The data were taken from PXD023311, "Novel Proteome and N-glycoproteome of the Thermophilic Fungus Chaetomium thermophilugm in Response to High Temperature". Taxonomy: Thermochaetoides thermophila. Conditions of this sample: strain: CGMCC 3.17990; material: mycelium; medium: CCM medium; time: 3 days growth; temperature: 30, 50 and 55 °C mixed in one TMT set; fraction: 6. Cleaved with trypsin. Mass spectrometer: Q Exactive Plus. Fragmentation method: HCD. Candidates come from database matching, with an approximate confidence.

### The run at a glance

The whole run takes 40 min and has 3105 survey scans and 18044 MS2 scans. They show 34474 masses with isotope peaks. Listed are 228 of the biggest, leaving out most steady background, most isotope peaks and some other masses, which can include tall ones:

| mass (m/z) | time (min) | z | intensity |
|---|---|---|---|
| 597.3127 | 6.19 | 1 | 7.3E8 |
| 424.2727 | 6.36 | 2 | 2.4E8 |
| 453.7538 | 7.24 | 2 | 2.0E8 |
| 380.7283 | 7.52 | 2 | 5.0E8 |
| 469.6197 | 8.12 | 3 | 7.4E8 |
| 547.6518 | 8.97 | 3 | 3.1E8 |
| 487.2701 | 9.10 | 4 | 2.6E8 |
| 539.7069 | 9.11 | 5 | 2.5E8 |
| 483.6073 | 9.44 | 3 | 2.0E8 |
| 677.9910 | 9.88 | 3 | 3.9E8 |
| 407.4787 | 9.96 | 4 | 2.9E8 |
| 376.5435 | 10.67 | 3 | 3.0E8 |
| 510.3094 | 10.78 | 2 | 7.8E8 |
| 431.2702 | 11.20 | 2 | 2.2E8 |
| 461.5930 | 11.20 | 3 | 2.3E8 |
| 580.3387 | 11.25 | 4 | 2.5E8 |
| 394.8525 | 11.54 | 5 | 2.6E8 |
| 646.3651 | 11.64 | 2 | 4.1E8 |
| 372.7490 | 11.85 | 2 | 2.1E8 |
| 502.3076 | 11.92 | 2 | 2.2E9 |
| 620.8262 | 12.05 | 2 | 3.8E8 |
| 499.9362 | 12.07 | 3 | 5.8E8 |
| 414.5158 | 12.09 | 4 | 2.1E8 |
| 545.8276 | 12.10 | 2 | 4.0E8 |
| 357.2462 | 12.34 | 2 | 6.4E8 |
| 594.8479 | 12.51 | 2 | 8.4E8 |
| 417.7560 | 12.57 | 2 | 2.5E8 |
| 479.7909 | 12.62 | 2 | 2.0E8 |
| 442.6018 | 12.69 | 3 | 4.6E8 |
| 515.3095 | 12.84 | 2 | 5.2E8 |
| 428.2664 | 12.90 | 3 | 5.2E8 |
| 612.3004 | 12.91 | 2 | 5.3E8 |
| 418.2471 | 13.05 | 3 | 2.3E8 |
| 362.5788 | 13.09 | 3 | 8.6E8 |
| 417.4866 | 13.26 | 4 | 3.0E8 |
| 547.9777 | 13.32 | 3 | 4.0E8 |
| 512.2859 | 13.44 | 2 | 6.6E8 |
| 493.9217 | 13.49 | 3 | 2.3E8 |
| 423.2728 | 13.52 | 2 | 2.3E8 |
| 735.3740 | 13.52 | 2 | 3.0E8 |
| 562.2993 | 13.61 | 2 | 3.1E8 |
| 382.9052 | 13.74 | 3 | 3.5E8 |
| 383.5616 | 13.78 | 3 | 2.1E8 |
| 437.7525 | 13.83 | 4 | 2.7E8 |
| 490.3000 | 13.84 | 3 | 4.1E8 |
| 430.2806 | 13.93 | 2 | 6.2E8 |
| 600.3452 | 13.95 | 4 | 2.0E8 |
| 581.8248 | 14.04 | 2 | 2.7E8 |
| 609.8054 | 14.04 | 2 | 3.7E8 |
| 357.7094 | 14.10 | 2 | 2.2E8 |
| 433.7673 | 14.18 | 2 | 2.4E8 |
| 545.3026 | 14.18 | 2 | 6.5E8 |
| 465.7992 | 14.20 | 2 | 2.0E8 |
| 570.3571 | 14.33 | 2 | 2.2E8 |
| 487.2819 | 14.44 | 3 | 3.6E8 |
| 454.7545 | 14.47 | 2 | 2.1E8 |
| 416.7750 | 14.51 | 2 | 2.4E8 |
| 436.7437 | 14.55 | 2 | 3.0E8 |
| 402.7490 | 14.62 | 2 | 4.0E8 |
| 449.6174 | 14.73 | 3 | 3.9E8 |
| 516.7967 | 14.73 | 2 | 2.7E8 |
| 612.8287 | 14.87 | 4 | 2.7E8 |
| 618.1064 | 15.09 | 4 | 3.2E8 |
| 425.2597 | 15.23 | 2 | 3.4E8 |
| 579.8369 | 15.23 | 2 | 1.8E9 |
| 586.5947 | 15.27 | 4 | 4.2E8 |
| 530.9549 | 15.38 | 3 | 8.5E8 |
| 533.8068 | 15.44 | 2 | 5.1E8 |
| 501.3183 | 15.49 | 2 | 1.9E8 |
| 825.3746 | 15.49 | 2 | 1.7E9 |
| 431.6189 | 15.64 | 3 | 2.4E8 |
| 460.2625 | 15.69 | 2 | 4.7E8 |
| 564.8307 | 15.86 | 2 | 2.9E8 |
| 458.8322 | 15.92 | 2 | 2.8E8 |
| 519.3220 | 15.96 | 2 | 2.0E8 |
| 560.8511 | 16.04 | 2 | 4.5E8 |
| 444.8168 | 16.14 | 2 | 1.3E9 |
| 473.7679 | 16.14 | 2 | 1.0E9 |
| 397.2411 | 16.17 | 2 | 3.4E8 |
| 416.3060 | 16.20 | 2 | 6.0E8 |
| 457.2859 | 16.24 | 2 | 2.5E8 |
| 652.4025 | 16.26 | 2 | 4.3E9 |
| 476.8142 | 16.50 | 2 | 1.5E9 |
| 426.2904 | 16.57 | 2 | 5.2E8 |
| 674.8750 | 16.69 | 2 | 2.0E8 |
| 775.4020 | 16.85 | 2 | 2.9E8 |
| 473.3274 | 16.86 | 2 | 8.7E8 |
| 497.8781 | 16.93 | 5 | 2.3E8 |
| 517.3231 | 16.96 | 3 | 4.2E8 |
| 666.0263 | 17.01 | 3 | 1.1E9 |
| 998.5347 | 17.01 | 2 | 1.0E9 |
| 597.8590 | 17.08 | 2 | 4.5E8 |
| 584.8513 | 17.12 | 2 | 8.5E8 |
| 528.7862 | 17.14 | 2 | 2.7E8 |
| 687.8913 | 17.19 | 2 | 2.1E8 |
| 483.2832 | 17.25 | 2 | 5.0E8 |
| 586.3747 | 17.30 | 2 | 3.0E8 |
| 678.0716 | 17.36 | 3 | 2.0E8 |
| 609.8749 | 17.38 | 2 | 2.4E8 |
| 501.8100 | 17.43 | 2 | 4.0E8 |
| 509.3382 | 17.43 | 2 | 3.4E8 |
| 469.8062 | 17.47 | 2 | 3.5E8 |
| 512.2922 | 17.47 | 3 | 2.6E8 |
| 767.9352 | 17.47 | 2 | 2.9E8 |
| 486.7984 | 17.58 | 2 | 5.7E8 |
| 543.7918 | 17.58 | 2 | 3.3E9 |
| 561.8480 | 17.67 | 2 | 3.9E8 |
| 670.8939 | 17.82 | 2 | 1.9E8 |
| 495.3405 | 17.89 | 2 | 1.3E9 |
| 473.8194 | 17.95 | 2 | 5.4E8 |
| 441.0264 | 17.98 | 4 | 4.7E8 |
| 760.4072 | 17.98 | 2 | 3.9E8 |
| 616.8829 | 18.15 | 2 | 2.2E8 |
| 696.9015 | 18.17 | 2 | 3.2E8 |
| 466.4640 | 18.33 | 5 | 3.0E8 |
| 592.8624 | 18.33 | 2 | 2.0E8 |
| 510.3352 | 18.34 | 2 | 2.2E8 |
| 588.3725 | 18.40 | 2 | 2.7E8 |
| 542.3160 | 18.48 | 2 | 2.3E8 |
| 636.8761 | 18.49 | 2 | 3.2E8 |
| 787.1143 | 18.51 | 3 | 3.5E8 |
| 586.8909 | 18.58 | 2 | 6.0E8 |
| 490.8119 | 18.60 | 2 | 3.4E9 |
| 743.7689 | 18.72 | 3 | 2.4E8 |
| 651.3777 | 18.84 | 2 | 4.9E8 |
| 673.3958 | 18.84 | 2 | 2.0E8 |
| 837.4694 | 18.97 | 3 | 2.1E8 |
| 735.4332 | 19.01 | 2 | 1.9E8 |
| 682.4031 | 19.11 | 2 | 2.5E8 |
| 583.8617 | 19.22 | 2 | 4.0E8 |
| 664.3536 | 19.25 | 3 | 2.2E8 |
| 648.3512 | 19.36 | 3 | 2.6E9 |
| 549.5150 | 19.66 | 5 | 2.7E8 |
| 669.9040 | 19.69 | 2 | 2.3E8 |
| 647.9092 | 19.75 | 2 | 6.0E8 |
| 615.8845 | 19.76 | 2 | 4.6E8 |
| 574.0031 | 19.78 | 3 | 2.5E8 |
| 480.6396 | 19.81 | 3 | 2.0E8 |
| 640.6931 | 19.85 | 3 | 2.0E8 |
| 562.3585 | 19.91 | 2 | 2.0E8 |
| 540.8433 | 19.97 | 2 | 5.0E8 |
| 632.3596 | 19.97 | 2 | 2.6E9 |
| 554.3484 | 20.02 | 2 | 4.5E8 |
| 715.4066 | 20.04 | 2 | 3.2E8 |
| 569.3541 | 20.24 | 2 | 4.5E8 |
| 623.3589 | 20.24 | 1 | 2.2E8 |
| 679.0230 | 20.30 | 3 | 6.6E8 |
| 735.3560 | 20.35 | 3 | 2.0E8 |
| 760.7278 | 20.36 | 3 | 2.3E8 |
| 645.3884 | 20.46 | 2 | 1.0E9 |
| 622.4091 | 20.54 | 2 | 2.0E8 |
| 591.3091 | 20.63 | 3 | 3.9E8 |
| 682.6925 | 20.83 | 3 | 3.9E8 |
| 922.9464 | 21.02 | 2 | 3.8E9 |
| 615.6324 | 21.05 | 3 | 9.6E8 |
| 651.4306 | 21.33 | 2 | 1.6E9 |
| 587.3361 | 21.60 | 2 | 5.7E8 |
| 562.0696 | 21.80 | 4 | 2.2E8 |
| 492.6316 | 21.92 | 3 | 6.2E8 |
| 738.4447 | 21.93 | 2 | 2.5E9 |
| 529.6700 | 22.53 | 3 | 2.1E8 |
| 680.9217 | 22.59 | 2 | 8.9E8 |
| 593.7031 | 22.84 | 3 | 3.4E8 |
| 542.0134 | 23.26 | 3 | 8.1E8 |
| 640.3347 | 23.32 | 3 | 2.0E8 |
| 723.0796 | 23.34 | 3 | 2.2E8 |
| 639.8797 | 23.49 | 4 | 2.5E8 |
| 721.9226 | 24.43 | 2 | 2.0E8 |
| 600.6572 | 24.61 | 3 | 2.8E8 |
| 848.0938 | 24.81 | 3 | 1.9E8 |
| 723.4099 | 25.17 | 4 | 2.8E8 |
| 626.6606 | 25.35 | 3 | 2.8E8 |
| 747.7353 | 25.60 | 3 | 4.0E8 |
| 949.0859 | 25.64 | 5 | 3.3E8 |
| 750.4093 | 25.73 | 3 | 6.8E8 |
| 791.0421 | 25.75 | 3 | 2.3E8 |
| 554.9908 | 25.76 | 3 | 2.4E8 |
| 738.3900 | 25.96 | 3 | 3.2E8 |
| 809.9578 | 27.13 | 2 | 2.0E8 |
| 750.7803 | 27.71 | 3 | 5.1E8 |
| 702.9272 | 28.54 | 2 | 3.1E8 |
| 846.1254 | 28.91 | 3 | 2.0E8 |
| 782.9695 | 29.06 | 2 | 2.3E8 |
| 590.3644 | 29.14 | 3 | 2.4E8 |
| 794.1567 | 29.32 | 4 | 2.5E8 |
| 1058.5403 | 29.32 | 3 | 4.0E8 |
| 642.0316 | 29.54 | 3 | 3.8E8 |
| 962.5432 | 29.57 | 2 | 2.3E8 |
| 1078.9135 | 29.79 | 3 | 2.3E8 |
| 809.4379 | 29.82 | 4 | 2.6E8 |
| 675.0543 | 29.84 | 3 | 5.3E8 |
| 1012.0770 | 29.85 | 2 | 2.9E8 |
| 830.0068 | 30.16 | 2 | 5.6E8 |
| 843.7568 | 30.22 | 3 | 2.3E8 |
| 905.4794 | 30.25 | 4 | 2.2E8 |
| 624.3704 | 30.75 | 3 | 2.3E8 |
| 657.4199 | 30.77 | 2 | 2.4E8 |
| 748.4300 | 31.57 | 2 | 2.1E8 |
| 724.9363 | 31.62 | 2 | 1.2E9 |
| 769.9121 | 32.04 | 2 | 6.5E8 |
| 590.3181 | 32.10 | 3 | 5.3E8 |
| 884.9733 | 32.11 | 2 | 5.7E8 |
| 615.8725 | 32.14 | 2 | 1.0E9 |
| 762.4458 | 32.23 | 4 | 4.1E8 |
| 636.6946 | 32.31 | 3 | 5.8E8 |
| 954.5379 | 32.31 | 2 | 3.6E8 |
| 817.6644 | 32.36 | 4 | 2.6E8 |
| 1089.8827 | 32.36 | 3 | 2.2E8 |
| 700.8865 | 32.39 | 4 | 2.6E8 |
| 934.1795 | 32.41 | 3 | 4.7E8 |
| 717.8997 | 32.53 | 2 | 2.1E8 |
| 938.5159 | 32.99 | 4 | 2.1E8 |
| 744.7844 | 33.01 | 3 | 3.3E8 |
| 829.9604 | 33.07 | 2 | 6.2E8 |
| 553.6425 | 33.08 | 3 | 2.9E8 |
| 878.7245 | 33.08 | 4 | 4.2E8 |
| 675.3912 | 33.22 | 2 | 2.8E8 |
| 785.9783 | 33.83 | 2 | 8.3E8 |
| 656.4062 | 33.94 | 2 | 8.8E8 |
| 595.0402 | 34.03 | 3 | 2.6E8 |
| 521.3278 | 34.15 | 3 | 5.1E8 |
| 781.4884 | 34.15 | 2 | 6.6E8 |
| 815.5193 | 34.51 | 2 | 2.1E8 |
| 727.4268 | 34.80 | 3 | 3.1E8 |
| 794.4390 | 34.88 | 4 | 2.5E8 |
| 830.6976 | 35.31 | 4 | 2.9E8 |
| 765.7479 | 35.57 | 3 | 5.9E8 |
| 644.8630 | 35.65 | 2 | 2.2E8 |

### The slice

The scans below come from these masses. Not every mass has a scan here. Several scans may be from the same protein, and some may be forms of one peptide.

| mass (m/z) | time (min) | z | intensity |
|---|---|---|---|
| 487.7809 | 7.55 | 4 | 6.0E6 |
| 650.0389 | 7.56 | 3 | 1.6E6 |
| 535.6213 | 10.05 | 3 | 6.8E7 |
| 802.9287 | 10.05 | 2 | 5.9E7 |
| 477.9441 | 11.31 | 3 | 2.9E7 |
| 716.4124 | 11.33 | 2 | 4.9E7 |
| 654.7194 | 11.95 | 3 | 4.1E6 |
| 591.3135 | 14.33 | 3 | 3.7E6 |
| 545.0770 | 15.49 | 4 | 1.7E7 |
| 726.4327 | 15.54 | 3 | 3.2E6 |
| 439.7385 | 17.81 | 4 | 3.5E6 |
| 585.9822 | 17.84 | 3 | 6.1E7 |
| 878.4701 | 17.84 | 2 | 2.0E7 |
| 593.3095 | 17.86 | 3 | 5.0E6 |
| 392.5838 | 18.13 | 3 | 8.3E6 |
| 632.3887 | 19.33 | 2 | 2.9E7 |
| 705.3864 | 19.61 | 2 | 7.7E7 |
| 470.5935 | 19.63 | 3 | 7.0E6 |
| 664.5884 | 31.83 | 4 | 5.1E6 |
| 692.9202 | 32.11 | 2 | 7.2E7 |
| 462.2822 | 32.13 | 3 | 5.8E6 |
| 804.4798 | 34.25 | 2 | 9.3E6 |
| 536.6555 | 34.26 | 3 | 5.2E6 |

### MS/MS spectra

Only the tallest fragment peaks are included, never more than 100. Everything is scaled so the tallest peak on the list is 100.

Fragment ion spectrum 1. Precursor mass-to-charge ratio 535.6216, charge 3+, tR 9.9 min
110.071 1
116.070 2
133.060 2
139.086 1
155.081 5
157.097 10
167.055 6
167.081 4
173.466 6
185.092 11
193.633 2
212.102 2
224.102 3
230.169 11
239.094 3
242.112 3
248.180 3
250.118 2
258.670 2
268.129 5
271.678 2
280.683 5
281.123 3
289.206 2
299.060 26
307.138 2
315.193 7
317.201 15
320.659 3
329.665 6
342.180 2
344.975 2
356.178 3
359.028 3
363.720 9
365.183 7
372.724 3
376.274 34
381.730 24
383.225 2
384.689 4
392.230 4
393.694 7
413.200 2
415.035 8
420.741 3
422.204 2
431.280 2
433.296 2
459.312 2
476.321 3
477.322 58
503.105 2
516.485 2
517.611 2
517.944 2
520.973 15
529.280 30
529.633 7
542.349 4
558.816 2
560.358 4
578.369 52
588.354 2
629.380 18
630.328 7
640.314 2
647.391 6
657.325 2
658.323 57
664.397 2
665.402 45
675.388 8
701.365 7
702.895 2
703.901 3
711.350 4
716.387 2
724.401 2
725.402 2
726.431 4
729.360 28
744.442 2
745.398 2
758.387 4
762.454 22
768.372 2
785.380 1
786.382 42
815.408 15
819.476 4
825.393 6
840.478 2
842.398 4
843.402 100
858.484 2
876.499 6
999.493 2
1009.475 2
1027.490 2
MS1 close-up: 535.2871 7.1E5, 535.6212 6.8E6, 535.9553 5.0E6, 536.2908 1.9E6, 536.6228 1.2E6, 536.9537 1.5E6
Fragment ions:
843.402: b7
477.322: y2
658.323: b4
578.369: y3
665.402: y4
786.382: b6
376.274: y1
529.280: b3
729.360: b5
381.730: y5^2
762.454: y5
815.408: a7
317.201: b1
230.169: intact tag
185.092: internal PS
157.097: internal PS-CO
630.328: a4
701.365: a5
825.393: b7-H2O
647.391: y4-H2O
876.499: y7
155.081: internal GP
280.683: y3-H2O^2
167.081: internal PS-H2O
758.387: a6
560.358: y3-H2O
819.476: y6
711.350: b5-H2O
224.102: internal GPS-H2O
372.724: y5-H2O^2
242.112: internal GPS
1009.475: b9-H2O
768.372: b6-H2O
459.312: y2-H2O
744.442: y5-H2O
640.314: b4-H2O
289.206: a1
858.484: y7-H2O
999.493: a9
212.102: internal GGP
1027.490: b9
Match: (+229.16)-SPDEAGGPSTTK(+229.16)
Probability correct: 0.99
From: Putative heat shock protein (CTHT_0055270, G0SBY8, Chaetomium thermophilum)

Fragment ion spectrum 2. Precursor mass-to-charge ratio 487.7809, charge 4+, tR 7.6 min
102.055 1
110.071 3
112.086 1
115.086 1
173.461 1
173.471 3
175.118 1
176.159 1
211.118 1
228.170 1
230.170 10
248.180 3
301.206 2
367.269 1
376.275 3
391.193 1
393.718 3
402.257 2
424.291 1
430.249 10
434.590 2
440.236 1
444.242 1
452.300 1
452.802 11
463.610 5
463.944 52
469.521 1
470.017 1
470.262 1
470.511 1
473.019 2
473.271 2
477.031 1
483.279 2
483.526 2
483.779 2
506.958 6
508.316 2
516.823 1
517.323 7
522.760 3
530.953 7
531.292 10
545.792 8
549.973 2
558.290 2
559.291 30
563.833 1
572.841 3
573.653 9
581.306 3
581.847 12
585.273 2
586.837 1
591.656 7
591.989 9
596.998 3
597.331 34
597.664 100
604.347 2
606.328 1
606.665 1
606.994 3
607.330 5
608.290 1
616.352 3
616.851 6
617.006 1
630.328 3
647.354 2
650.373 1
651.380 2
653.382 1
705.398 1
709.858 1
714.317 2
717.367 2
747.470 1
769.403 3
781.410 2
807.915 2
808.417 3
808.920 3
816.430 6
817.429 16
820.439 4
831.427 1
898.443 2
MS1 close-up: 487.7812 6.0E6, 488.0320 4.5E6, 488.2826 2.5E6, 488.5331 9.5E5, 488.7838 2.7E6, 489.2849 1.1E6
Fragment ions:
463.944: y8^3
559.291: b3
581.847: y6^2
452.802: y4^2
430.249: b2
230.170: intact tag
531.292: a3
517.323: y5^2
506.958: y9^3
630.328: b4
393.718: b5^2
572.841: y6-H2O^2
769.403: b5-NH3
522.760: b7^2
376.275: y1
508.316: y5-H2O^2
651.380: y7-NH3^2
483.779: precursor-NH3^4 iso1
301.206: b1
483.526: precursor-NH3^4
483.279: precursor-H2O^4
898.443: b6-NH3
549.973: y10^3
402.257: a2
102.055: imm(E)
424.291: y3^2
367.269: y2^2
608.290: b9^2
112.086: imm(R-NH3)
Match: (+229.16)-AEEAREEGNK(+229.16)K(+229.16)
Probability correct: 0.99
From: Putative heat shock protein (CTHT_0055270, G0SBY8, Chaetomium thermophilum)

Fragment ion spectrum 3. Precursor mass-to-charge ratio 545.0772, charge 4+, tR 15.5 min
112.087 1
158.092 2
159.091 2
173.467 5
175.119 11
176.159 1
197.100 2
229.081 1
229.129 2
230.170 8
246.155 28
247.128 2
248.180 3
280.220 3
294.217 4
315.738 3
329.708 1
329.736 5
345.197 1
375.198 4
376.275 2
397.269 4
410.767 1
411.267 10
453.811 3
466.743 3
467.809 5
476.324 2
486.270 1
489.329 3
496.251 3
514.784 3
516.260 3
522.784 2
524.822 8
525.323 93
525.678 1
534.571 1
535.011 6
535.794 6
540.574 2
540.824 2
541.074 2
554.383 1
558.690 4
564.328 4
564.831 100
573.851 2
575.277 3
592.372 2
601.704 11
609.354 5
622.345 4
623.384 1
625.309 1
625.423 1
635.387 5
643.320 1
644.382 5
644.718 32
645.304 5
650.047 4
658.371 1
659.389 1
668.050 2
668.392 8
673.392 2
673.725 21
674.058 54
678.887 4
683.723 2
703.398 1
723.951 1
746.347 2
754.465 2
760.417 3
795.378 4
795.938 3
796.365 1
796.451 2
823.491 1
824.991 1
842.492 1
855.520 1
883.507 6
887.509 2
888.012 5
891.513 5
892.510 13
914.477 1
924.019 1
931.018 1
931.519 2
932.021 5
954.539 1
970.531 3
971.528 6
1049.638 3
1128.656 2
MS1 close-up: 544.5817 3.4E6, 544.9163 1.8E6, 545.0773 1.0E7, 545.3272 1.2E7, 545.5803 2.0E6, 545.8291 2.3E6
Fragment ions:
564.831: y8^2
525.323: b5^2
644.718: b11^3
246.155: y2
175.119: y1
601.704: b10^3
411.267: b3^2
230.170: intact tag
668.392: b12^3
883.507: internal PVK(+229.16)AEE
535.011: b8^3
467.809: b4^2
329.736: b2^2
622.345: y9^2
375.198: y3
294.217: b1^2
678.887: y10^2
558.690: b9^3
795.938: y12^2
1049.638: b5
760.417: y11^2
575.277: y5
573.851: b6^2
754.465: internal PVK(+229.16)AE
158.092: y1-NH3
541.074: precursor-NH3^4 iso1
540.824: precursor-NH3^4
229.129: y2-NH3
540.574: precursor-H2O^4
1128.656: y8
112.087: imm(R-NH3)
554.383: internal PVK(+229.16)
625.423: internal PVK(+229.16)A
623.384: b7^2
Match: (+229.16)-K(+229.16)AYIDPVK(+229.16)AEEAR
Probability correct: 0.99
From: Putative heat shock protein (CTHT_0055270, G0SBY8, Chaetomium thermophilum)

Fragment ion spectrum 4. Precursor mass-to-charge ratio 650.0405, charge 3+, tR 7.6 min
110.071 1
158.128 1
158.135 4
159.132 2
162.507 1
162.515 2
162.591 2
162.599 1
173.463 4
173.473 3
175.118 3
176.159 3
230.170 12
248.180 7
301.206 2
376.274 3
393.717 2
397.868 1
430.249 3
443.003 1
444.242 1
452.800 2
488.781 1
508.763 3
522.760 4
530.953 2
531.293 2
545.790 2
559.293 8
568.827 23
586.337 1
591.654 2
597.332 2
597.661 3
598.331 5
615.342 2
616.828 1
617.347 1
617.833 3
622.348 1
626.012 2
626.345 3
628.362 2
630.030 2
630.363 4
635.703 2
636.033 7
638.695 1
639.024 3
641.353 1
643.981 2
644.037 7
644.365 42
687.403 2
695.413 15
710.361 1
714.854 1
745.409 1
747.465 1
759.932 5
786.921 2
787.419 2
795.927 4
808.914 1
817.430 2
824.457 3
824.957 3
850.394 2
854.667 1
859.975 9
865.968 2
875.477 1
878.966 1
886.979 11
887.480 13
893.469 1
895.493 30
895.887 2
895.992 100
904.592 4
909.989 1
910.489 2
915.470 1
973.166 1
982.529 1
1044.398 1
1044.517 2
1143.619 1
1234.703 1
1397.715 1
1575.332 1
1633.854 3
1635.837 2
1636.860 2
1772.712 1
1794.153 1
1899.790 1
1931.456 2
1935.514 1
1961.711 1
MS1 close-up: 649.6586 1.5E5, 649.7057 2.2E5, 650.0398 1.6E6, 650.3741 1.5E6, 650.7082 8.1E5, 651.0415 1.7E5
Same neutral mass as scan 2, in a different charge state and at about the same time. The peaks in common include scan 2's b1, b2, b3, b5^2, b7^2, y1 and y4^2.
Fragment ions:
644.365: precursor-NH3^3
695.413: y8^2
887.480: a6
230.170: intact tag
559.293: b3
644.037: precursor-H2O^3
759.932: y9^2
904.592: y4
522.760: b7^2
430.249: b2
376.274: y1
824.957: y10^2 iso1
824.457: y10^2
531.293: a3
452.800: y4^2
787.419: b10^2 iso1
1044.517: b7
393.717: b5^2
786.921: b10^2
301.206: b1
915.470: b6
Match: (+229.16)-AEEAREEGNK(+229.16)K(+229.16)
Probability correct: 0.99
From: Putative heat shock protein (CTHT_0055270, G0SBY8, Chaetomium thermophilum)

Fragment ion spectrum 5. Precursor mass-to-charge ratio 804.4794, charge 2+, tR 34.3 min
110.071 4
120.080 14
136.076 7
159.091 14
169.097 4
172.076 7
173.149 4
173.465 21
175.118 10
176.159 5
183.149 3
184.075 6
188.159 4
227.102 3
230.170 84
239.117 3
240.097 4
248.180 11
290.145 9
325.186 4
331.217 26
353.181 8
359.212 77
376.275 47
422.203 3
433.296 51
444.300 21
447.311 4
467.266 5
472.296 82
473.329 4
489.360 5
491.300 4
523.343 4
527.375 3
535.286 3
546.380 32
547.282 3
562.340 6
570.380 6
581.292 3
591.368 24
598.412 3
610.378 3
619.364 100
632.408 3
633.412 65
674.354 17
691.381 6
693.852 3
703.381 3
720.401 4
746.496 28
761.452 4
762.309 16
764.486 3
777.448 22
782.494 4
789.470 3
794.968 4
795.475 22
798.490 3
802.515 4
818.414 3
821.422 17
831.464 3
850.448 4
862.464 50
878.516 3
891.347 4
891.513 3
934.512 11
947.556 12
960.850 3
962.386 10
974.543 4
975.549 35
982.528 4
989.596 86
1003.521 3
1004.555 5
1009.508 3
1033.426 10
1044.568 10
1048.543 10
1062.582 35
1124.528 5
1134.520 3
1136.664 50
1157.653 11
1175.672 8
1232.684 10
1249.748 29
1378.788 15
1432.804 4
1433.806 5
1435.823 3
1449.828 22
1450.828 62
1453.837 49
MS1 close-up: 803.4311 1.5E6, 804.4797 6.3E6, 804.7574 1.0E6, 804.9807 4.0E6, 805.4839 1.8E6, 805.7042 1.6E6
Fragment ions:
619.364: b3
989.596: y7
230.170: intact tag
472.296: b2
359.212: b1
633.412: y4
433.296: y2
1136.664: y8
862.464: b5
376.275: y1
975.549: b6
1062.582: b7
546.380: y3
1249.748: y9
746.496: y5
331.217: a1
591.368: a3
795.475: precursor-H2O^2
444.300: a2
120.080: imm(F)
159.091: imm(W)
947.556: a6
1157.653: b8-H2O
1232.684: b9
1044.568: b7-H2O
1175.672: b8
Match: (+229.16)-ELFWGLSLGK(+229.16)
Probability correct: 0.99
From: Thymidylate kinase (CTHT_0050470, G0SD19, Chaetomium thermophilum)

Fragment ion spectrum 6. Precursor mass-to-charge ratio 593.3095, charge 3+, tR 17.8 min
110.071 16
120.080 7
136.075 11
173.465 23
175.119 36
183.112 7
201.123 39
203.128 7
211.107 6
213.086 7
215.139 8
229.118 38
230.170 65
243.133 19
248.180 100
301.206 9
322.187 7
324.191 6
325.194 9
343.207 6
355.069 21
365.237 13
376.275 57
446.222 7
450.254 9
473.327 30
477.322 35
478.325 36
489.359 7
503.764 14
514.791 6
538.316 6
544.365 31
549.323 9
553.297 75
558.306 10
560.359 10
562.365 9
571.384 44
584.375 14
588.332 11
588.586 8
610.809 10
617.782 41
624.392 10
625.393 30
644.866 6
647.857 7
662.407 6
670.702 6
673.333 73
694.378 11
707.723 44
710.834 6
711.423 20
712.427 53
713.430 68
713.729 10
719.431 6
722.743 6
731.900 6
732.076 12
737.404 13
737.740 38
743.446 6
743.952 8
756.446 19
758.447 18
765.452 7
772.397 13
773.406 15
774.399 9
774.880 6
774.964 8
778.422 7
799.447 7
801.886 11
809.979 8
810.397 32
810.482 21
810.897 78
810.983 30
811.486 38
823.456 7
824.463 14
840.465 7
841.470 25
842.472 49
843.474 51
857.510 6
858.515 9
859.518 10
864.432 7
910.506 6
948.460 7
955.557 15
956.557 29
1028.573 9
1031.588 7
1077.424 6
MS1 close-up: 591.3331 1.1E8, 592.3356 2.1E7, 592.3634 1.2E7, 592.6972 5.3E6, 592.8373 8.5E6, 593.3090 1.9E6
Fragment ions:
553.297: y8^2
673.333: b4
230.170: intact tag
376.275: y1
544.365: y3
473.327: y2
503.764: y7^2
772.397: b5
610.809: y9^2
558.306: b3
301.206: b1
778.422: y5
Match: (+229.16)-AQEDVPMPDAPK(+229.16) and a sodium ion in place of a proton (+21.982 Da), position not fixed by the fragments
Probability correct: 0.90
From: Putative heat shock protein (CTHT_0055270, G0SBY8, Chaetomium thermophilum)

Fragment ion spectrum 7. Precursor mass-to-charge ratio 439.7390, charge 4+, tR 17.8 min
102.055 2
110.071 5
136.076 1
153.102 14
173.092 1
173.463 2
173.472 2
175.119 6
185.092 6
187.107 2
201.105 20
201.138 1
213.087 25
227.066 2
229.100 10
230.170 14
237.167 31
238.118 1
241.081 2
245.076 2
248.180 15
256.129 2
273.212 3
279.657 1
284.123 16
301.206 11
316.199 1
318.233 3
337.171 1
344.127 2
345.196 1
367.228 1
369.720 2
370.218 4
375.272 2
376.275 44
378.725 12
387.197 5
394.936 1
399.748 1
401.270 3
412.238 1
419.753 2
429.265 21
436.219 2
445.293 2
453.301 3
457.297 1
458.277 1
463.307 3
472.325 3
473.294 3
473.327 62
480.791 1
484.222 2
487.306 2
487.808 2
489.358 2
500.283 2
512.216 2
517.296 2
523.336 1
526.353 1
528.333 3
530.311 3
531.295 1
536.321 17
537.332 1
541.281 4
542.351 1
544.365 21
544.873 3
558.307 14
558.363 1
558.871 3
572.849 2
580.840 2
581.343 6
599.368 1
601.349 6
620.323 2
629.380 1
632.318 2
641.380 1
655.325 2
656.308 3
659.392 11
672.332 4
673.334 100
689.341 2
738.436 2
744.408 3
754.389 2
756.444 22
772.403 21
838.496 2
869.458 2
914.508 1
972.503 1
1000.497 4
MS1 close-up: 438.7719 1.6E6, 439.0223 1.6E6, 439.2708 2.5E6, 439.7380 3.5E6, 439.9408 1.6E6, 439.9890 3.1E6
Against scan 6, the neutral mass is about 21.98 Da lighter. Shared peaks include that scan's b1, b3, b4, b5, y1, y2 and y3. Moved by the same mass: scan 6's y5 to 756.444.
Fragment ions:
673.334: b4
473.327: y2
376.275: y1
237.167: y2^2
213.087: internal PD
756.444: y5
772.403: b5
429.265: b2
544.365: y3
201.105: internal PM-CO
284.123: internal PDA
558.307: b3
230.170: intact tag
378.725: y5^2
659.392: y4
301.206: b1
229.100: internal PM
185.092: internal PD-CO
541.281: b3-NH3
1000.497: b7
530.311: a3
656.308: b4-NH3
744.408: a5
401.270: a2
273.212: a1
512.216: internal PMPDA
227.066: internal ED-H2O
869.458: b6
344.127: internal MPD
369.720: y5-H2O^2
102.055: imm(E)
738.436: y5-H2O
754.389: b5-H2O
245.076: internal ED
655.325: b4-H2O
972.503: a7
412.238: b2-NH3
526.353: y3-H2O
641.380: y4-H2O
Match: (+229.16)-AQEDVPMPDAPK(+229.16)
Probability correct: 0.99
From: Putative heat shock protein (CTHT_0055270, G0SBY8, Chaetomium thermophilum)

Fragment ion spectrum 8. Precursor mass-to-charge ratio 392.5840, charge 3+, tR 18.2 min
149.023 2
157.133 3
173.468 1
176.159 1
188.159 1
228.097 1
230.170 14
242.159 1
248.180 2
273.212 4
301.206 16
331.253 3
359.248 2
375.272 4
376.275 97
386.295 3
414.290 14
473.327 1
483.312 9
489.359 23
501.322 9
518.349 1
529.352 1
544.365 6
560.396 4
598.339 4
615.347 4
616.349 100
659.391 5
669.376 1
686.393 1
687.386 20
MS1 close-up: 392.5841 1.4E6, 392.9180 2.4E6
Fragment ions:
616.349: b4
376.275: y1
489.359: y2
687.386: b5
301.206: b1
414.290: b2
230.170: intact tag
483.312: b3-H2O
501.322: b3
659.391: a5
560.396: y3
273.212: a1
598.339: b4-H2O
386.295: a2
359.248: y1-NH3
473.327: a3
669.376: b5-H2O
Match: (+229.16)-ALSDAIK(+229.16)
Probability correct: 0.99
From: Putative heat shock protein (CTHT_0055270, G0SBY8, Chaetomium thermophilum)

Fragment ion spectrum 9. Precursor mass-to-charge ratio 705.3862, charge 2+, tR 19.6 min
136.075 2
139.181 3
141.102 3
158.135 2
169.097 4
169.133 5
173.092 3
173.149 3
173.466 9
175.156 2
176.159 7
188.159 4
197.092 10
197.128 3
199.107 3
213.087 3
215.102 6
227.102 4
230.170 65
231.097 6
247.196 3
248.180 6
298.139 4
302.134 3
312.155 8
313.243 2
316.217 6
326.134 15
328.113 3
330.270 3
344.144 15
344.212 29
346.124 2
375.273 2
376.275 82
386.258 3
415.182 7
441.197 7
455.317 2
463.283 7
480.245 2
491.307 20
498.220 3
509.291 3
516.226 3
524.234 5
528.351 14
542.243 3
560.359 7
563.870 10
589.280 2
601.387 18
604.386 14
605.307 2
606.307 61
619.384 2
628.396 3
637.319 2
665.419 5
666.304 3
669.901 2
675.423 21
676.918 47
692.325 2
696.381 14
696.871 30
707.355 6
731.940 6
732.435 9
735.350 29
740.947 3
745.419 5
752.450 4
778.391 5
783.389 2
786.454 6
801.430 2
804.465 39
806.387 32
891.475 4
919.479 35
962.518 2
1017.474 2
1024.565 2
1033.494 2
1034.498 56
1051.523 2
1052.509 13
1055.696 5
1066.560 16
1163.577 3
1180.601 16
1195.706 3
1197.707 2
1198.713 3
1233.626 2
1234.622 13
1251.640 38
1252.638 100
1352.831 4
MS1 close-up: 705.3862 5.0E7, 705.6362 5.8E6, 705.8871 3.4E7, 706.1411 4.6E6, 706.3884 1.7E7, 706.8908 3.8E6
Fragment ions:
376.275: y1
230.170: intact tag
606.307: b3
1034.498: b7
804.465: y5
919.479: b6
806.387: b5
696.871: precursor-NH3^2
344.212: b1
735.350: b4
675.423: y4
1066.560: y7
604.386: y3
696.381: precursor-H2O^2
463.283: a2
316.217: a1
707.355: a4
786.454: y5-H2O
778.391: a5
891.475: a6
589.280: b3-NH3
1017.474: b7-NH3
Match: (+229.16)-NFDEAIDK(+229.16)
Probability correct: 0.99
From: Putative heat shock protein (CTHT_0055270, G0SBY8, Chaetomium thermophilum)

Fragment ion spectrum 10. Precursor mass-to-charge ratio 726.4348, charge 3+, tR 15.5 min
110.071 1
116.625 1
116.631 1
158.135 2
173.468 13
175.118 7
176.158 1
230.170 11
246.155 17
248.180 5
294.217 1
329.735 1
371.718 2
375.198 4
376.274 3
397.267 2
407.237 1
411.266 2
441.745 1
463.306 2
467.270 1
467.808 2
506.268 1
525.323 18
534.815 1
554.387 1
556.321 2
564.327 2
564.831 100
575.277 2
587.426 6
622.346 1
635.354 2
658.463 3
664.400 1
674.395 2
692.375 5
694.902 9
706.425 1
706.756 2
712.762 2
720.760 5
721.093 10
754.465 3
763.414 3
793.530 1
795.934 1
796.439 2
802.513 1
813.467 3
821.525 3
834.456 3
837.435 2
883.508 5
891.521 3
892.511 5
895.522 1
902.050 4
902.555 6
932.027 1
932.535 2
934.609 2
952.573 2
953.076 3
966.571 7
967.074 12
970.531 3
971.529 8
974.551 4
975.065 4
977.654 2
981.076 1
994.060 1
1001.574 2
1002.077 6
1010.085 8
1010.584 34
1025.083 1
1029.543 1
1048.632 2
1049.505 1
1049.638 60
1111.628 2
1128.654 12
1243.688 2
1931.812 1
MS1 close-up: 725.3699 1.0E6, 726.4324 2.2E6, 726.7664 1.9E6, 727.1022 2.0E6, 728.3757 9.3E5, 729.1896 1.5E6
The same neutral mass as scan 3, in a different charge state and at about the same time. Recurring here: scan 3's y1, y2, y3, y5, y8, y8^2, y9^2 and y12^2.
Fragment ions:
564.831: y8^2
1049.638: b5
525.323: b5^2
246.155: y2
967.074: b11^2 iso1
1128.654: y8
230.170: intact tag
721.093: precursor-NH3^3 iso1
966.571: b11^2
175.118: y1
587.426: b1
902.555: b10^2 iso1
883.508: internal PVK(+229.16)AEE
720.760: precursor-NH3^3
902.050: b10^2
375.198: y3
821.525: b3
754.465: internal PVK(+229.16)AE
658.463: b2
932.535: y6
1243.688: y9
1111.628: y8-NH3
556.321: y8-NH3^2
575.277: y5
796.439: y12^2 iso1
467.808: b4^2
934.609: b4
411.266: b3^2
795.934: y12^2
793.530: a3
329.735: b2^2
622.346: y9^2
554.387: internal PVK(+229.16)
294.217: b1^2
Match: (+229.16)-K(+229.16)AYIDPVK(+229.16)AEEAR
Probability correct: 0.99
From: Putative heat shock protein (CTHT_0055270, G0SBY8, Chaetomium thermophilum)

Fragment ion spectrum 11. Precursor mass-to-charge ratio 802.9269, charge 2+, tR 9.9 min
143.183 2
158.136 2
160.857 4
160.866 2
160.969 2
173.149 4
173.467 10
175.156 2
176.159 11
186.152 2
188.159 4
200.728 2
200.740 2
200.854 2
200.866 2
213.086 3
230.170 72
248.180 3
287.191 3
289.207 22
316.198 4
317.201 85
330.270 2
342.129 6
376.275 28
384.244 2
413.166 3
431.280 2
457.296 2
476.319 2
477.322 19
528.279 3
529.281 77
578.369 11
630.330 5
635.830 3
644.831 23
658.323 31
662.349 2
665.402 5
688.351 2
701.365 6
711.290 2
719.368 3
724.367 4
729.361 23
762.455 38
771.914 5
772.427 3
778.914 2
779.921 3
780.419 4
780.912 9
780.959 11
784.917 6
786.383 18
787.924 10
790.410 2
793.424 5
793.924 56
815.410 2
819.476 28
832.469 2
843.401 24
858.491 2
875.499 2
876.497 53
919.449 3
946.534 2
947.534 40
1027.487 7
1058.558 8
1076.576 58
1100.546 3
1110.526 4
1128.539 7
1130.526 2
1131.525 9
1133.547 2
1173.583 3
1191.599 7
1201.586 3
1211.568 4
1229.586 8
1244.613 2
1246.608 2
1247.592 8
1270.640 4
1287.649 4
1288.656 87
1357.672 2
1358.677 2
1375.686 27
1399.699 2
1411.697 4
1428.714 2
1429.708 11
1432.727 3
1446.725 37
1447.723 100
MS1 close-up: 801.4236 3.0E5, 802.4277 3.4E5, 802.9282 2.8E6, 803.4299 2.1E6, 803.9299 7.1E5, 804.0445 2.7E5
The same neutral mass as scan 1, in a different charge state and at about the same time. Recurring here: scan 1's b9, y1, y2, y3, y4, y5, y6 and y7.
Fragment ions:
1288.656: y11
317.201: b1
529.281: b3
230.170: intact tag
1076.576: y9
793.924: precursor-H2O^2
876.497: y7
947.534: y8
762.455: y5
658.323: b4
376.275: y1
819.476: y6
843.401: b7
644.831: y11^2
729.361: b5
289.207: a1
477.322: y2
786.383: b6
578.369: y3
1058.558: y9-H2O
1229.586: b11
1027.487: b9
1191.599: y10
1128.539: b10
701.365: a5
342.129: internal PDE
630.330: a4
665.402: y4
1211.568: b11-H2O
1270.640: y11-H2O
1110.526: b10-H2O
413.166: internal PDEA
213.086: internal PD
1100.546: a10
1201.586: a11
1173.583: y10-H2O
635.830: y11-H2O^2
815.410: a7
858.491: y7-H2O
Match: (+229.16)-SPDEAGGPSTTK(+229.16)
Probability correct: 0.99
From: Putative heat shock protein (CTHT_0055270, G0SBY8, Chaetomium thermophilum)

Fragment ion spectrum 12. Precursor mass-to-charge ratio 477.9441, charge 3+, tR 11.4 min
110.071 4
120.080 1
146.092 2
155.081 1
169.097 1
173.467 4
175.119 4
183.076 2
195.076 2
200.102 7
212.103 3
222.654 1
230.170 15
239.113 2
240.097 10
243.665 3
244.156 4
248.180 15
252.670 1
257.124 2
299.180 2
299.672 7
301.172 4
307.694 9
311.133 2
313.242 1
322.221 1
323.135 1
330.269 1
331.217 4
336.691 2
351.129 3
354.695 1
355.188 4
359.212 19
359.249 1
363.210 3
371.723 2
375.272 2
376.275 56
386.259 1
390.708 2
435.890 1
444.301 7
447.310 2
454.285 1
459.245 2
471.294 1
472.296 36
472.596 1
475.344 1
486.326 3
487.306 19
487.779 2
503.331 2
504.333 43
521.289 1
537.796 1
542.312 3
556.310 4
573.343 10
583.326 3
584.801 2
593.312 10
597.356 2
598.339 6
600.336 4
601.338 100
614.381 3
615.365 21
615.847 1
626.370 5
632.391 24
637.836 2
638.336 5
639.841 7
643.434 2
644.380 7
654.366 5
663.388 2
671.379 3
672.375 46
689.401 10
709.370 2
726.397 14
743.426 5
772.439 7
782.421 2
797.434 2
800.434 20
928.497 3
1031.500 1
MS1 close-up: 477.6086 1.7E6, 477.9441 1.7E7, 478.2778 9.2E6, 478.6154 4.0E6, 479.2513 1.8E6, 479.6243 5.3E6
Fragment ions:
601.338: b3
376.275: y1
672.375: b4
504.333: y2
472.296: b2
632.391: y3
615.365: y3-NH3
800.434: b5
487.306: y2-NH3
359.212: b1
230.170: intact tag
573.343: a3
644.380: a4
200.102: internal AQ
444.301: a2
772.439: a5
654.366: b4-H2O
743.426: y4-NH3
244.156: y2-NH3^2
331.217: a1
583.326: b3-H2O
928.497: b6
486.326: y2-H2O
614.381: y3-H2O
257.124: internal QQ
782.421: b5-H2O
252.670: y2^2
454.285: b2-H2O
359.249: y1-NH3
Match: (+229.16)-EIEAQQQK(+229.16)
Probability correct: 0.99
From: Putative heat shock protein (CTHT_0055270, G0SBY8, Chaetomium thermophilum)

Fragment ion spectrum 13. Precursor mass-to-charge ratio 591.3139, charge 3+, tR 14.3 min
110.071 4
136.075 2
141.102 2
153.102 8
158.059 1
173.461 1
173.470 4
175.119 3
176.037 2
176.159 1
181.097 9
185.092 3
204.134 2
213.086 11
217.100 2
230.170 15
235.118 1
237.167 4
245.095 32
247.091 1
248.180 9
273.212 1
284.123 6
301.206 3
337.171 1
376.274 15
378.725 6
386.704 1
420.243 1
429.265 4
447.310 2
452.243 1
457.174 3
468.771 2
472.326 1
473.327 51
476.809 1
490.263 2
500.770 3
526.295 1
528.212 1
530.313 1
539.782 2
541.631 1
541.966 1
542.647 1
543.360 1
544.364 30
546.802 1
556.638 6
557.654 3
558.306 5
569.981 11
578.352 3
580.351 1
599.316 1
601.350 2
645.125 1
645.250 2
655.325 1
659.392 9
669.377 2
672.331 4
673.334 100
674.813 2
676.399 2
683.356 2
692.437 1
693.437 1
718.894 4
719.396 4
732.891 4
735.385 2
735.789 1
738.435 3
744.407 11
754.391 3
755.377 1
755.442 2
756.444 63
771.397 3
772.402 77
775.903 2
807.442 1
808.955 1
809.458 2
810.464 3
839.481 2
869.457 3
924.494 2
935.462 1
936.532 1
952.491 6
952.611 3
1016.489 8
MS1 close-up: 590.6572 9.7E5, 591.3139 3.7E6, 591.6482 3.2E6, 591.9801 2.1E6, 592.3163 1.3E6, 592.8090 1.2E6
Compared with scan 7, the neutral mass is about 15.99 Da heavier. The peaks in common include that scan's b6, y1, y2, y2^2, y3, y4, y5 and y5^2. Moved by the same mass: that scan's b7 to 1016.489.
Fragment ions:
673.334: b4
772.402: b5
756.444: y5
473.327: y2
245.095: internal PM(+15.99)
544.364: y3
376.274: y1
230.170: intact tag
744.407: a5
213.086: internal PD
569.981: precursor-CH4SO^3
659.392: y4
1016.489: b7
378.725: y5^2
952.491: b7-CH4SO
284.123: internal PDA
558.306: b3
429.265: b2
672.331: y10^2
237.167: y2^2
301.206: b1
754.391: b5-H2O
738.435: y5-H2O
500.770: y7^2
457.174: internal PM(+15.99)PD
869.457: b6
185.092: internal PD-CO
217.100: internal PM(+15.99)-CO
468.771: y7-CH4SO^2
839.481: y6-CH4SO
655.325: b4-H2O
936.532: y7-CH4SO
273.212: a1
528.212: internal PM(+15.99)PDA
420.243: y6-CH4SO^2
530.313: a3
452.243: y6^2
755.377: b5-NH3
Match: (+229.16)-AQEDVPM(+15.99)PDAPK(+229.16)
Probability correct: 0.99
From: Putative heat shock protein (CTHT_0055270, G0SBY8, Chaetomium thermophilum)

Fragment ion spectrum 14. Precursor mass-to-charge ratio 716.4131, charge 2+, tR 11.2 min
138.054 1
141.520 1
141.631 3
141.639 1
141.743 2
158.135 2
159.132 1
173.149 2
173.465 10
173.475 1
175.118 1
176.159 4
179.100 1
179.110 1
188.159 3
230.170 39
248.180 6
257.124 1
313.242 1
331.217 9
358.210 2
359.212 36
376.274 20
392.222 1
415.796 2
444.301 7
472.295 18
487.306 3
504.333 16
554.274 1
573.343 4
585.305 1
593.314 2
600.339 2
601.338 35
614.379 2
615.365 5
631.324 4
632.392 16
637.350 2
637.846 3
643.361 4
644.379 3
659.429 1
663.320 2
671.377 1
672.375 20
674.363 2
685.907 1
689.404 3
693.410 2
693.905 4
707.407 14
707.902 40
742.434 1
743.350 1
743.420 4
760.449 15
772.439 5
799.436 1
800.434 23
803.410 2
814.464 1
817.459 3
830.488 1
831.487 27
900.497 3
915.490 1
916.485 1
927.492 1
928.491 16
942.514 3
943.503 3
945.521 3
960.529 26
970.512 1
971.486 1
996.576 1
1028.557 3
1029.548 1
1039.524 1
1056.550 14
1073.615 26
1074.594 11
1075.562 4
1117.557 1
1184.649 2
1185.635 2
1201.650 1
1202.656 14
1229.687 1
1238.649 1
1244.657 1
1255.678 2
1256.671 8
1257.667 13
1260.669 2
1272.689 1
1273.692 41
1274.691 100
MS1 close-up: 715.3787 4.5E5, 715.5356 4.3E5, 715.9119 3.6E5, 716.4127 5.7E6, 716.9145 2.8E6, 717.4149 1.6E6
Same neutral mass as scan 12, at another charge and at about the same time. The peaks in common include scan 12's b2, b3, b4, b5, b6, y1, y2 and y3.
Fragment ions:
707.902: precursor-NH3^2
230.170: intact tag
359.212: b1
601.338: b3
831.487: y5
960.529: y6
1073.615: y7
800.434: b5
376.274: y1
672.375: b4
472.295: b2
504.333: y2
928.491: b6
632.392: y3
760.449: y4
1056.550: b7
707.407: precursor-H2O^2
331.217: a1
444.301: a2
772.439: a5
615.365: y3-NH3
573.343: a3
743.420: y4-NH3
900.497: a6
644.379: a4
1028.557: a7
943.503: y6-NH3
942.514: y6-H2O
487.306: y2-NH3
614.379: y3-H2O
742.434: y4-H2O
1039.524: b7-NH3
814.464: y5-NH3
257.124: internal QQ
Match: (+229.16)-EIEAQQQK(+229.16)
Probability correct: 0.99
From: Putative heat shock protein (CTHT_0055270, G0SBY8, Chaetomium thermophilum)

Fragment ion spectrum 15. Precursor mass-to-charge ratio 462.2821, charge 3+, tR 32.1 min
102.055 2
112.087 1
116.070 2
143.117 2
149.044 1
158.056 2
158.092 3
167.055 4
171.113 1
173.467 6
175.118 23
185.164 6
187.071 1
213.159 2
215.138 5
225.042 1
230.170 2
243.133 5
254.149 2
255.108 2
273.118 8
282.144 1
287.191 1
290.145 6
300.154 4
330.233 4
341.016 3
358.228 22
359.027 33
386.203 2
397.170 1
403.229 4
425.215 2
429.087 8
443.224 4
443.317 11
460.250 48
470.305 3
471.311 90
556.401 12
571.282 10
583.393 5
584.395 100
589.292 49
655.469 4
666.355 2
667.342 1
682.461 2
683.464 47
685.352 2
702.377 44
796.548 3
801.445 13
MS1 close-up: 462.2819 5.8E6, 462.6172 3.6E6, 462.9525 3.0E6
Fragment ions:
584.395: b4
471.311: b3
589.292: y5
460.250: y4
683.464: b5
702.377: y6
175.118: y1
358.228: b2
801.445: y7
556.401: a4
443.317: a3
571.282: y5-H2O
273.118: y2-NH3
290.145: y2
185.164: internal IV-CO
215.138: internal LE-CO
243.133: internal LE
655.469: a5
330.233: a2
443.224: y4-NH3
403.229: y3
300.154: internal LEG
796.548: b6
158.092: y1-NH3
213.159: internal IV
386.203: y3-NH3
102.055: imm(E)
143.117: internal GL-CO
685.352: y6-NH3
230.170: intact tag
282.144: internal LEG-H2O
171.113: internal GL
112.087: imm(R-NH3)
287.191: b1
187.071: internal EG
Match: (+229.16)-GALIVLEGLDR
Probability correct: 0.99
From: Thymidylate kinase (CTHT_0050470, G0SD19, Chaetomium thermophilum)

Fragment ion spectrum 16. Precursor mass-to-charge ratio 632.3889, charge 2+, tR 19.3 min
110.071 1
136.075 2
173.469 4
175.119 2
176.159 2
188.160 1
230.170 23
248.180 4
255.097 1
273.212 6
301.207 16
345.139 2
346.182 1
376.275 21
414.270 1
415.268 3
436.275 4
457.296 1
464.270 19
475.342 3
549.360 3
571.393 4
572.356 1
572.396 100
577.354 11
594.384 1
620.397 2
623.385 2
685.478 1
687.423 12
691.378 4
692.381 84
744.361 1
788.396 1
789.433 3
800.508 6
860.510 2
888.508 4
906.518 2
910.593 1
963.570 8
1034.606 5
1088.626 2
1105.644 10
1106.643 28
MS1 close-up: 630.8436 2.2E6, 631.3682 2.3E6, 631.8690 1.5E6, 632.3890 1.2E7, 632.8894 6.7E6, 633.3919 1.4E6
Fragment ions:
572.396: y3
692.381: b4
230.170: intact tag
376.275: y1
464.270: b2
301.207: b1
687.423: y4
577.354: b3
963.570: y6
800.508: y5
273.212: a1
436.275: a2
888.508: b6
549.360: a3
475.342: y2
789.433: b5
136.075: imm(Y)
860.510: a6
623.385: precursor-H2O^2
Match: (+229.16)-AYIDPVK(+229.16)
Probability correct: 0.99
From: Putative heat shock protein (CTHT_0055270, G0SBY8, Chaetomium thermophilum)

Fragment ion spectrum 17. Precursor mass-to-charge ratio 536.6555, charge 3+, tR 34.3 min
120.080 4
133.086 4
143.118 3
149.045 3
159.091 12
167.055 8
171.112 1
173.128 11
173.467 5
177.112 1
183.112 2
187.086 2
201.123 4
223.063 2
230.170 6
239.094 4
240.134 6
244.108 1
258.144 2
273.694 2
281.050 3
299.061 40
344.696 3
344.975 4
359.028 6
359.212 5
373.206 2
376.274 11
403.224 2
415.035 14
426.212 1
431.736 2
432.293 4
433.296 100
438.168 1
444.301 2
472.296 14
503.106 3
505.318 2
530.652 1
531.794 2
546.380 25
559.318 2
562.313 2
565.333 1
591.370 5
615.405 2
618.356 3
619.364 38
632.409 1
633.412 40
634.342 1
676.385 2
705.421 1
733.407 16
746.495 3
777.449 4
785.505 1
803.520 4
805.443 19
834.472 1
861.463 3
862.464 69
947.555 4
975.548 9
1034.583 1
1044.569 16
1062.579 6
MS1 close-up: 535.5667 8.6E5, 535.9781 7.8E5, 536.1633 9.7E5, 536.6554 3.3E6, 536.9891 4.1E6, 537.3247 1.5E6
Same neutral mass as scan 5, in a different charge state and at about the same time. The peaks in common include scan 5's b5, b6, b7, y1, y2, y3, y4 and y5.
Fragment ions:
433.296: y2
862.464: b5
633.412: y4
619.364: b3
546.380: y3
805.443: b4
1044.569: b7-H2O
472.296: b2
159.091: imm(W)
173.128: internal LS-CO
376.274: y1
975.548: b6
230.170: intact tag
1062.579: b7
240.134: internal GLS-H2O
359.212: b1
591.370: a3
777.449: a4
201.123: internal LS
947.555: a6
120.080: imm(F)
803.520: y6
746.495: y5
143.118: internal GL-CO
444.301: a2
258.144: internal GLS
183.112: internal LS-H2O
273.694: y3^2
615.405: y4-H2O
171.112: internal GL
244.108: internal WG
1034.583: a7
530.652: precursor-H2O^3
834.472: a5
785.505: y6-H2O
Match: (+229.16)-ELFWGLSLGK(+229.16)
Probability correct: 0.99
From: Thymidylate kinase (CTHT_0050470, G0SD19, Chaetomium thermophilum)

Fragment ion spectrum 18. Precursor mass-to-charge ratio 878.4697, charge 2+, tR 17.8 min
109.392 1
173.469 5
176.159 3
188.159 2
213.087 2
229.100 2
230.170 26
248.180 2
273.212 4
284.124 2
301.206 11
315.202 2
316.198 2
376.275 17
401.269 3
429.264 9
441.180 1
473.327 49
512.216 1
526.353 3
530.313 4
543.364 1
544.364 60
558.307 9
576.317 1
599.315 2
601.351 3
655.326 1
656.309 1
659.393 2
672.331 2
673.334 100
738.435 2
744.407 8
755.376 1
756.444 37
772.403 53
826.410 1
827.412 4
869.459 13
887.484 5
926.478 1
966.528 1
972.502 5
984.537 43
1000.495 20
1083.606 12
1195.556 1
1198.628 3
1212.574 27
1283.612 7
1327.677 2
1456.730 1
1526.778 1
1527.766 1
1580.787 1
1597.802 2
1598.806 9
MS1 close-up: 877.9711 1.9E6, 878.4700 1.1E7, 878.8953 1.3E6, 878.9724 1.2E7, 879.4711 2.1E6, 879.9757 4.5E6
Same neutral mass as scan 7, in a different charge state and at about the same time. Recurring here: that scan's b5, b6, b7, y1, y2, y3, y4 and y5.
Fragment ions:
673.334: b4
544.364: y3
772.403: b5
473.327: y2
984.537: y7
756.444: y5
1212.574: b9
230.170: intact tag
1000.495: b7
376.275: y1
869.459: b6
1083.606: y8
301.206: b1
429.264: b2
558.307: b3
744.407: a5
1283.612: b10
887.484: y6
972.502: a7
530.313: a3
273.212: a1
1198.628: y9
526.353: y3-H2O
401.269: a2
284.124: internal PDA
659.393: y4
1327.677: y10
738.435: y5-H2O
229.100: internal PM
213.087: internal PD
966.528: y7-H2O
441.180: internal PMPD
755.376: b5-NH3
512.216: internal PMPDA
656.309: b4-NH3
1195.556: b9-NH3
655.326: b4-H2O
Match: (+229.16)-AQEDVPMPDAPK(+229.16)
Probability correct: 0.99
From: Putative heat shock protein (CTHT_0055270, G0SBY8, Chaetomium thermophilum)

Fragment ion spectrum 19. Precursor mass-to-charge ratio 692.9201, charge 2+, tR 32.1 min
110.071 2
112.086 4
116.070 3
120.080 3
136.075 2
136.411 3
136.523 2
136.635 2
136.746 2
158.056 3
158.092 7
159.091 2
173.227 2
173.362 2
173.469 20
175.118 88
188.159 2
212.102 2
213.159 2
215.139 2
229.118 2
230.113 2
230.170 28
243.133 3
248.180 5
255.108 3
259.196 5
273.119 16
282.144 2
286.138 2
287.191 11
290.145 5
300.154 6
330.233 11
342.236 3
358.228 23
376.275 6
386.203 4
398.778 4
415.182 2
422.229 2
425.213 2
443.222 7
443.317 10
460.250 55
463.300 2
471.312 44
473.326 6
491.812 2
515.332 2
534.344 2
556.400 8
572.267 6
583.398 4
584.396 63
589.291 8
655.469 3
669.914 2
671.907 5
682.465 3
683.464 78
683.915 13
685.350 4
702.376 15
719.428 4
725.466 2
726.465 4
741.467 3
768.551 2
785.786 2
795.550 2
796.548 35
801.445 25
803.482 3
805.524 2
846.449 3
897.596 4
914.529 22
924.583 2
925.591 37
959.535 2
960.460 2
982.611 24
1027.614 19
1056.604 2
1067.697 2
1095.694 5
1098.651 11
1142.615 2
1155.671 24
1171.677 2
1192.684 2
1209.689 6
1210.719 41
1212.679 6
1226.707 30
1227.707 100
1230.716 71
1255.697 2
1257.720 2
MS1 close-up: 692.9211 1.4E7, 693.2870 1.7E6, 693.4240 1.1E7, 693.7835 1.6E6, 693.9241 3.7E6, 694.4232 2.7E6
The same neutral mass as scan 15, at another charge and at about the same time. Recurring here: that scan's b5, b6, y1, y2, y4, y5, y6 and y7.
Fragment ions:
175.118: y1
683.464: b5
584.396: b4
460.250: y4
471.312: b3
1210.719: b10
925.591: b7
796.548: b6
230.170: intact tag
801.445: y7
982.611: b8
358.228: b2
914.529: y8
1027.614: y9
273.119: y2-NH3
702.376: y6
683.915: precursor-H2O^2
287.191: b1
330.233: a2
1098.651: y10
443.317: a3
556.400: a4
589.291: y5
443.222: y4-NH3
158.092: y1-NH3
572.267: y5-NH3
300.154: internal LEG
1095.694: b9
259.196: a1
290.145: y2
386.203: y3-NH3
112.086: imm(R-NH3)
897.596: a7
685.350: y6-NH3
243.133: internal LE
655.469: a5
415.182: internal EGLD
1067.697: a9
768.551: a6
213.159: internal IV
282.144: internal LEG-H2O
215.139: internal LE-CO
286.138: internal GLD
229.118: internal LD
Match: (+229.16)-GALIVLEGLDR
Probability correct: 0.99
From: Thymidylate kinase (CTHT_0050470, G0SD19, Chaetomium thermophilum)

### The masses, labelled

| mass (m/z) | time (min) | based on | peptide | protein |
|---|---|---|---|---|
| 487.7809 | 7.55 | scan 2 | (+229.16)-AEEAREEGNK(+229.16)K(+229.16) | Putative heat shock protein (G0SBY8) |
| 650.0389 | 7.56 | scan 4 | (+229.16)-AEEAREEGNK(+229.16)K(+229.16) | Putative heat shock protein (G0SBY8) |
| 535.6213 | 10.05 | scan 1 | (+229.16)-SPDEAGGPSTTK(+229.16) | Putative heat shock protein (G0SBY8) |
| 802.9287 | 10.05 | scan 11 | (+229.16)-SPDEAGGPSTTK(+229.16) | Putative heat shock protein (G0SBY8) |
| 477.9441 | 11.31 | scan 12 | (+229.16)-EIEAQQQK(+229.16) | Putative heat shock protein (G0SBY8) |
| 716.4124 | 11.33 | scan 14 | (+229.16)-EIEAQQQK(+229.16) | Putative heat shock protein (G0SBY8) |
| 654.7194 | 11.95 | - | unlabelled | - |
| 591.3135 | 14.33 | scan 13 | (+229.16)-AQEDVPM(+15.99)PDAPK(+229.16) | Putative heat shock protein (G0SBY8) |
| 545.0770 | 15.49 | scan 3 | (+229.16)-K(+229.16)AYIDPVK(+229.16)AEEAR | Putative heat shock protein (G0SBY8) |
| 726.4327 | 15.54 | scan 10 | (+229.16)-K(+229.16)AYIDPVK(+229.16)AEEAR | Putative heat shock protein (G0SBY8) |
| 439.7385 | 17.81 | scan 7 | (+229.16)-AQEDVPMPDAPK(+229.16) | Putative heat shock protein (G0SBY8) |
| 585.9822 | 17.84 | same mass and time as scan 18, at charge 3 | (+229.16)-AQEDVPMPDAPK(+229.16) | Putative heat shock protein (G0SBY8) |
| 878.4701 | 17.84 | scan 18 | (+229.16)-AQEDVPMPDAPK(+229.16) | Putative heat shock protein (G0SBY8) |
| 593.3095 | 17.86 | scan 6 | (+229.16)-AQEDVPMPDAPK(+229.16) + a sodium ion in place of a proton (+21.982 Da) (site open) | Putative heat shock protein (G0SBY8) |
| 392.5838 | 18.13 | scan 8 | (+229.16)-ALSDAIK(+229.16) | Putative heat shock protein (G0SBY8) |
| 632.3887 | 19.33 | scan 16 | (+229.16)-AYIDPVK(+229.16) | Putative heat shock protein (G0SBY8) |
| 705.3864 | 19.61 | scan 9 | (+229.16)-NFDEAIDK(+229.16) | Putative heat shock protein (G0SBY8) |
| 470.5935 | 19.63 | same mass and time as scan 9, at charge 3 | (+229.16)-NFDEAIDK(+229.16) | Putative heat shock protein (G0SBY8) |
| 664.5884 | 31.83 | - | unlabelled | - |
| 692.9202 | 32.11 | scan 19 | (+229.16)-GALIVLEGLDR | Thymidylate kinase (G0SD19) |
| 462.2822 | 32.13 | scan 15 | (+229.16)-GALIVLEGLDR | Thymidylate kinase (G0SD19) |
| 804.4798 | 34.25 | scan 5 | (+229.16)-ELFWGLSLGK(+229.16) | Thymidylate kinase (G0SD19) |
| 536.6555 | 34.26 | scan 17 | (+229.16)-ELFWGLSLGK(+229.16) | Thymidylate kinase (G0SD19) |

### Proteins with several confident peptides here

- Scans 1, 2, 3, 4, 6, 7, 8, 9, 10, 11, 12, 13, 14, 16 and 18: 8 peptides of Putative heat shock protein (CTHT_0055270, G0SBY8, Chaetomium thermophilum). These scans cover residues 19-26, 57-63, 202-225, 383-401 and 500-507 of its 583 residues.
- Scans 5, 15, 17 and 19: 2 peptides of Thymidylate kinase (CTHT_0050470, G0SD19, Chaetomium thermophilum). These scans cover residues 43-53 and 201-210 of its 296 residues.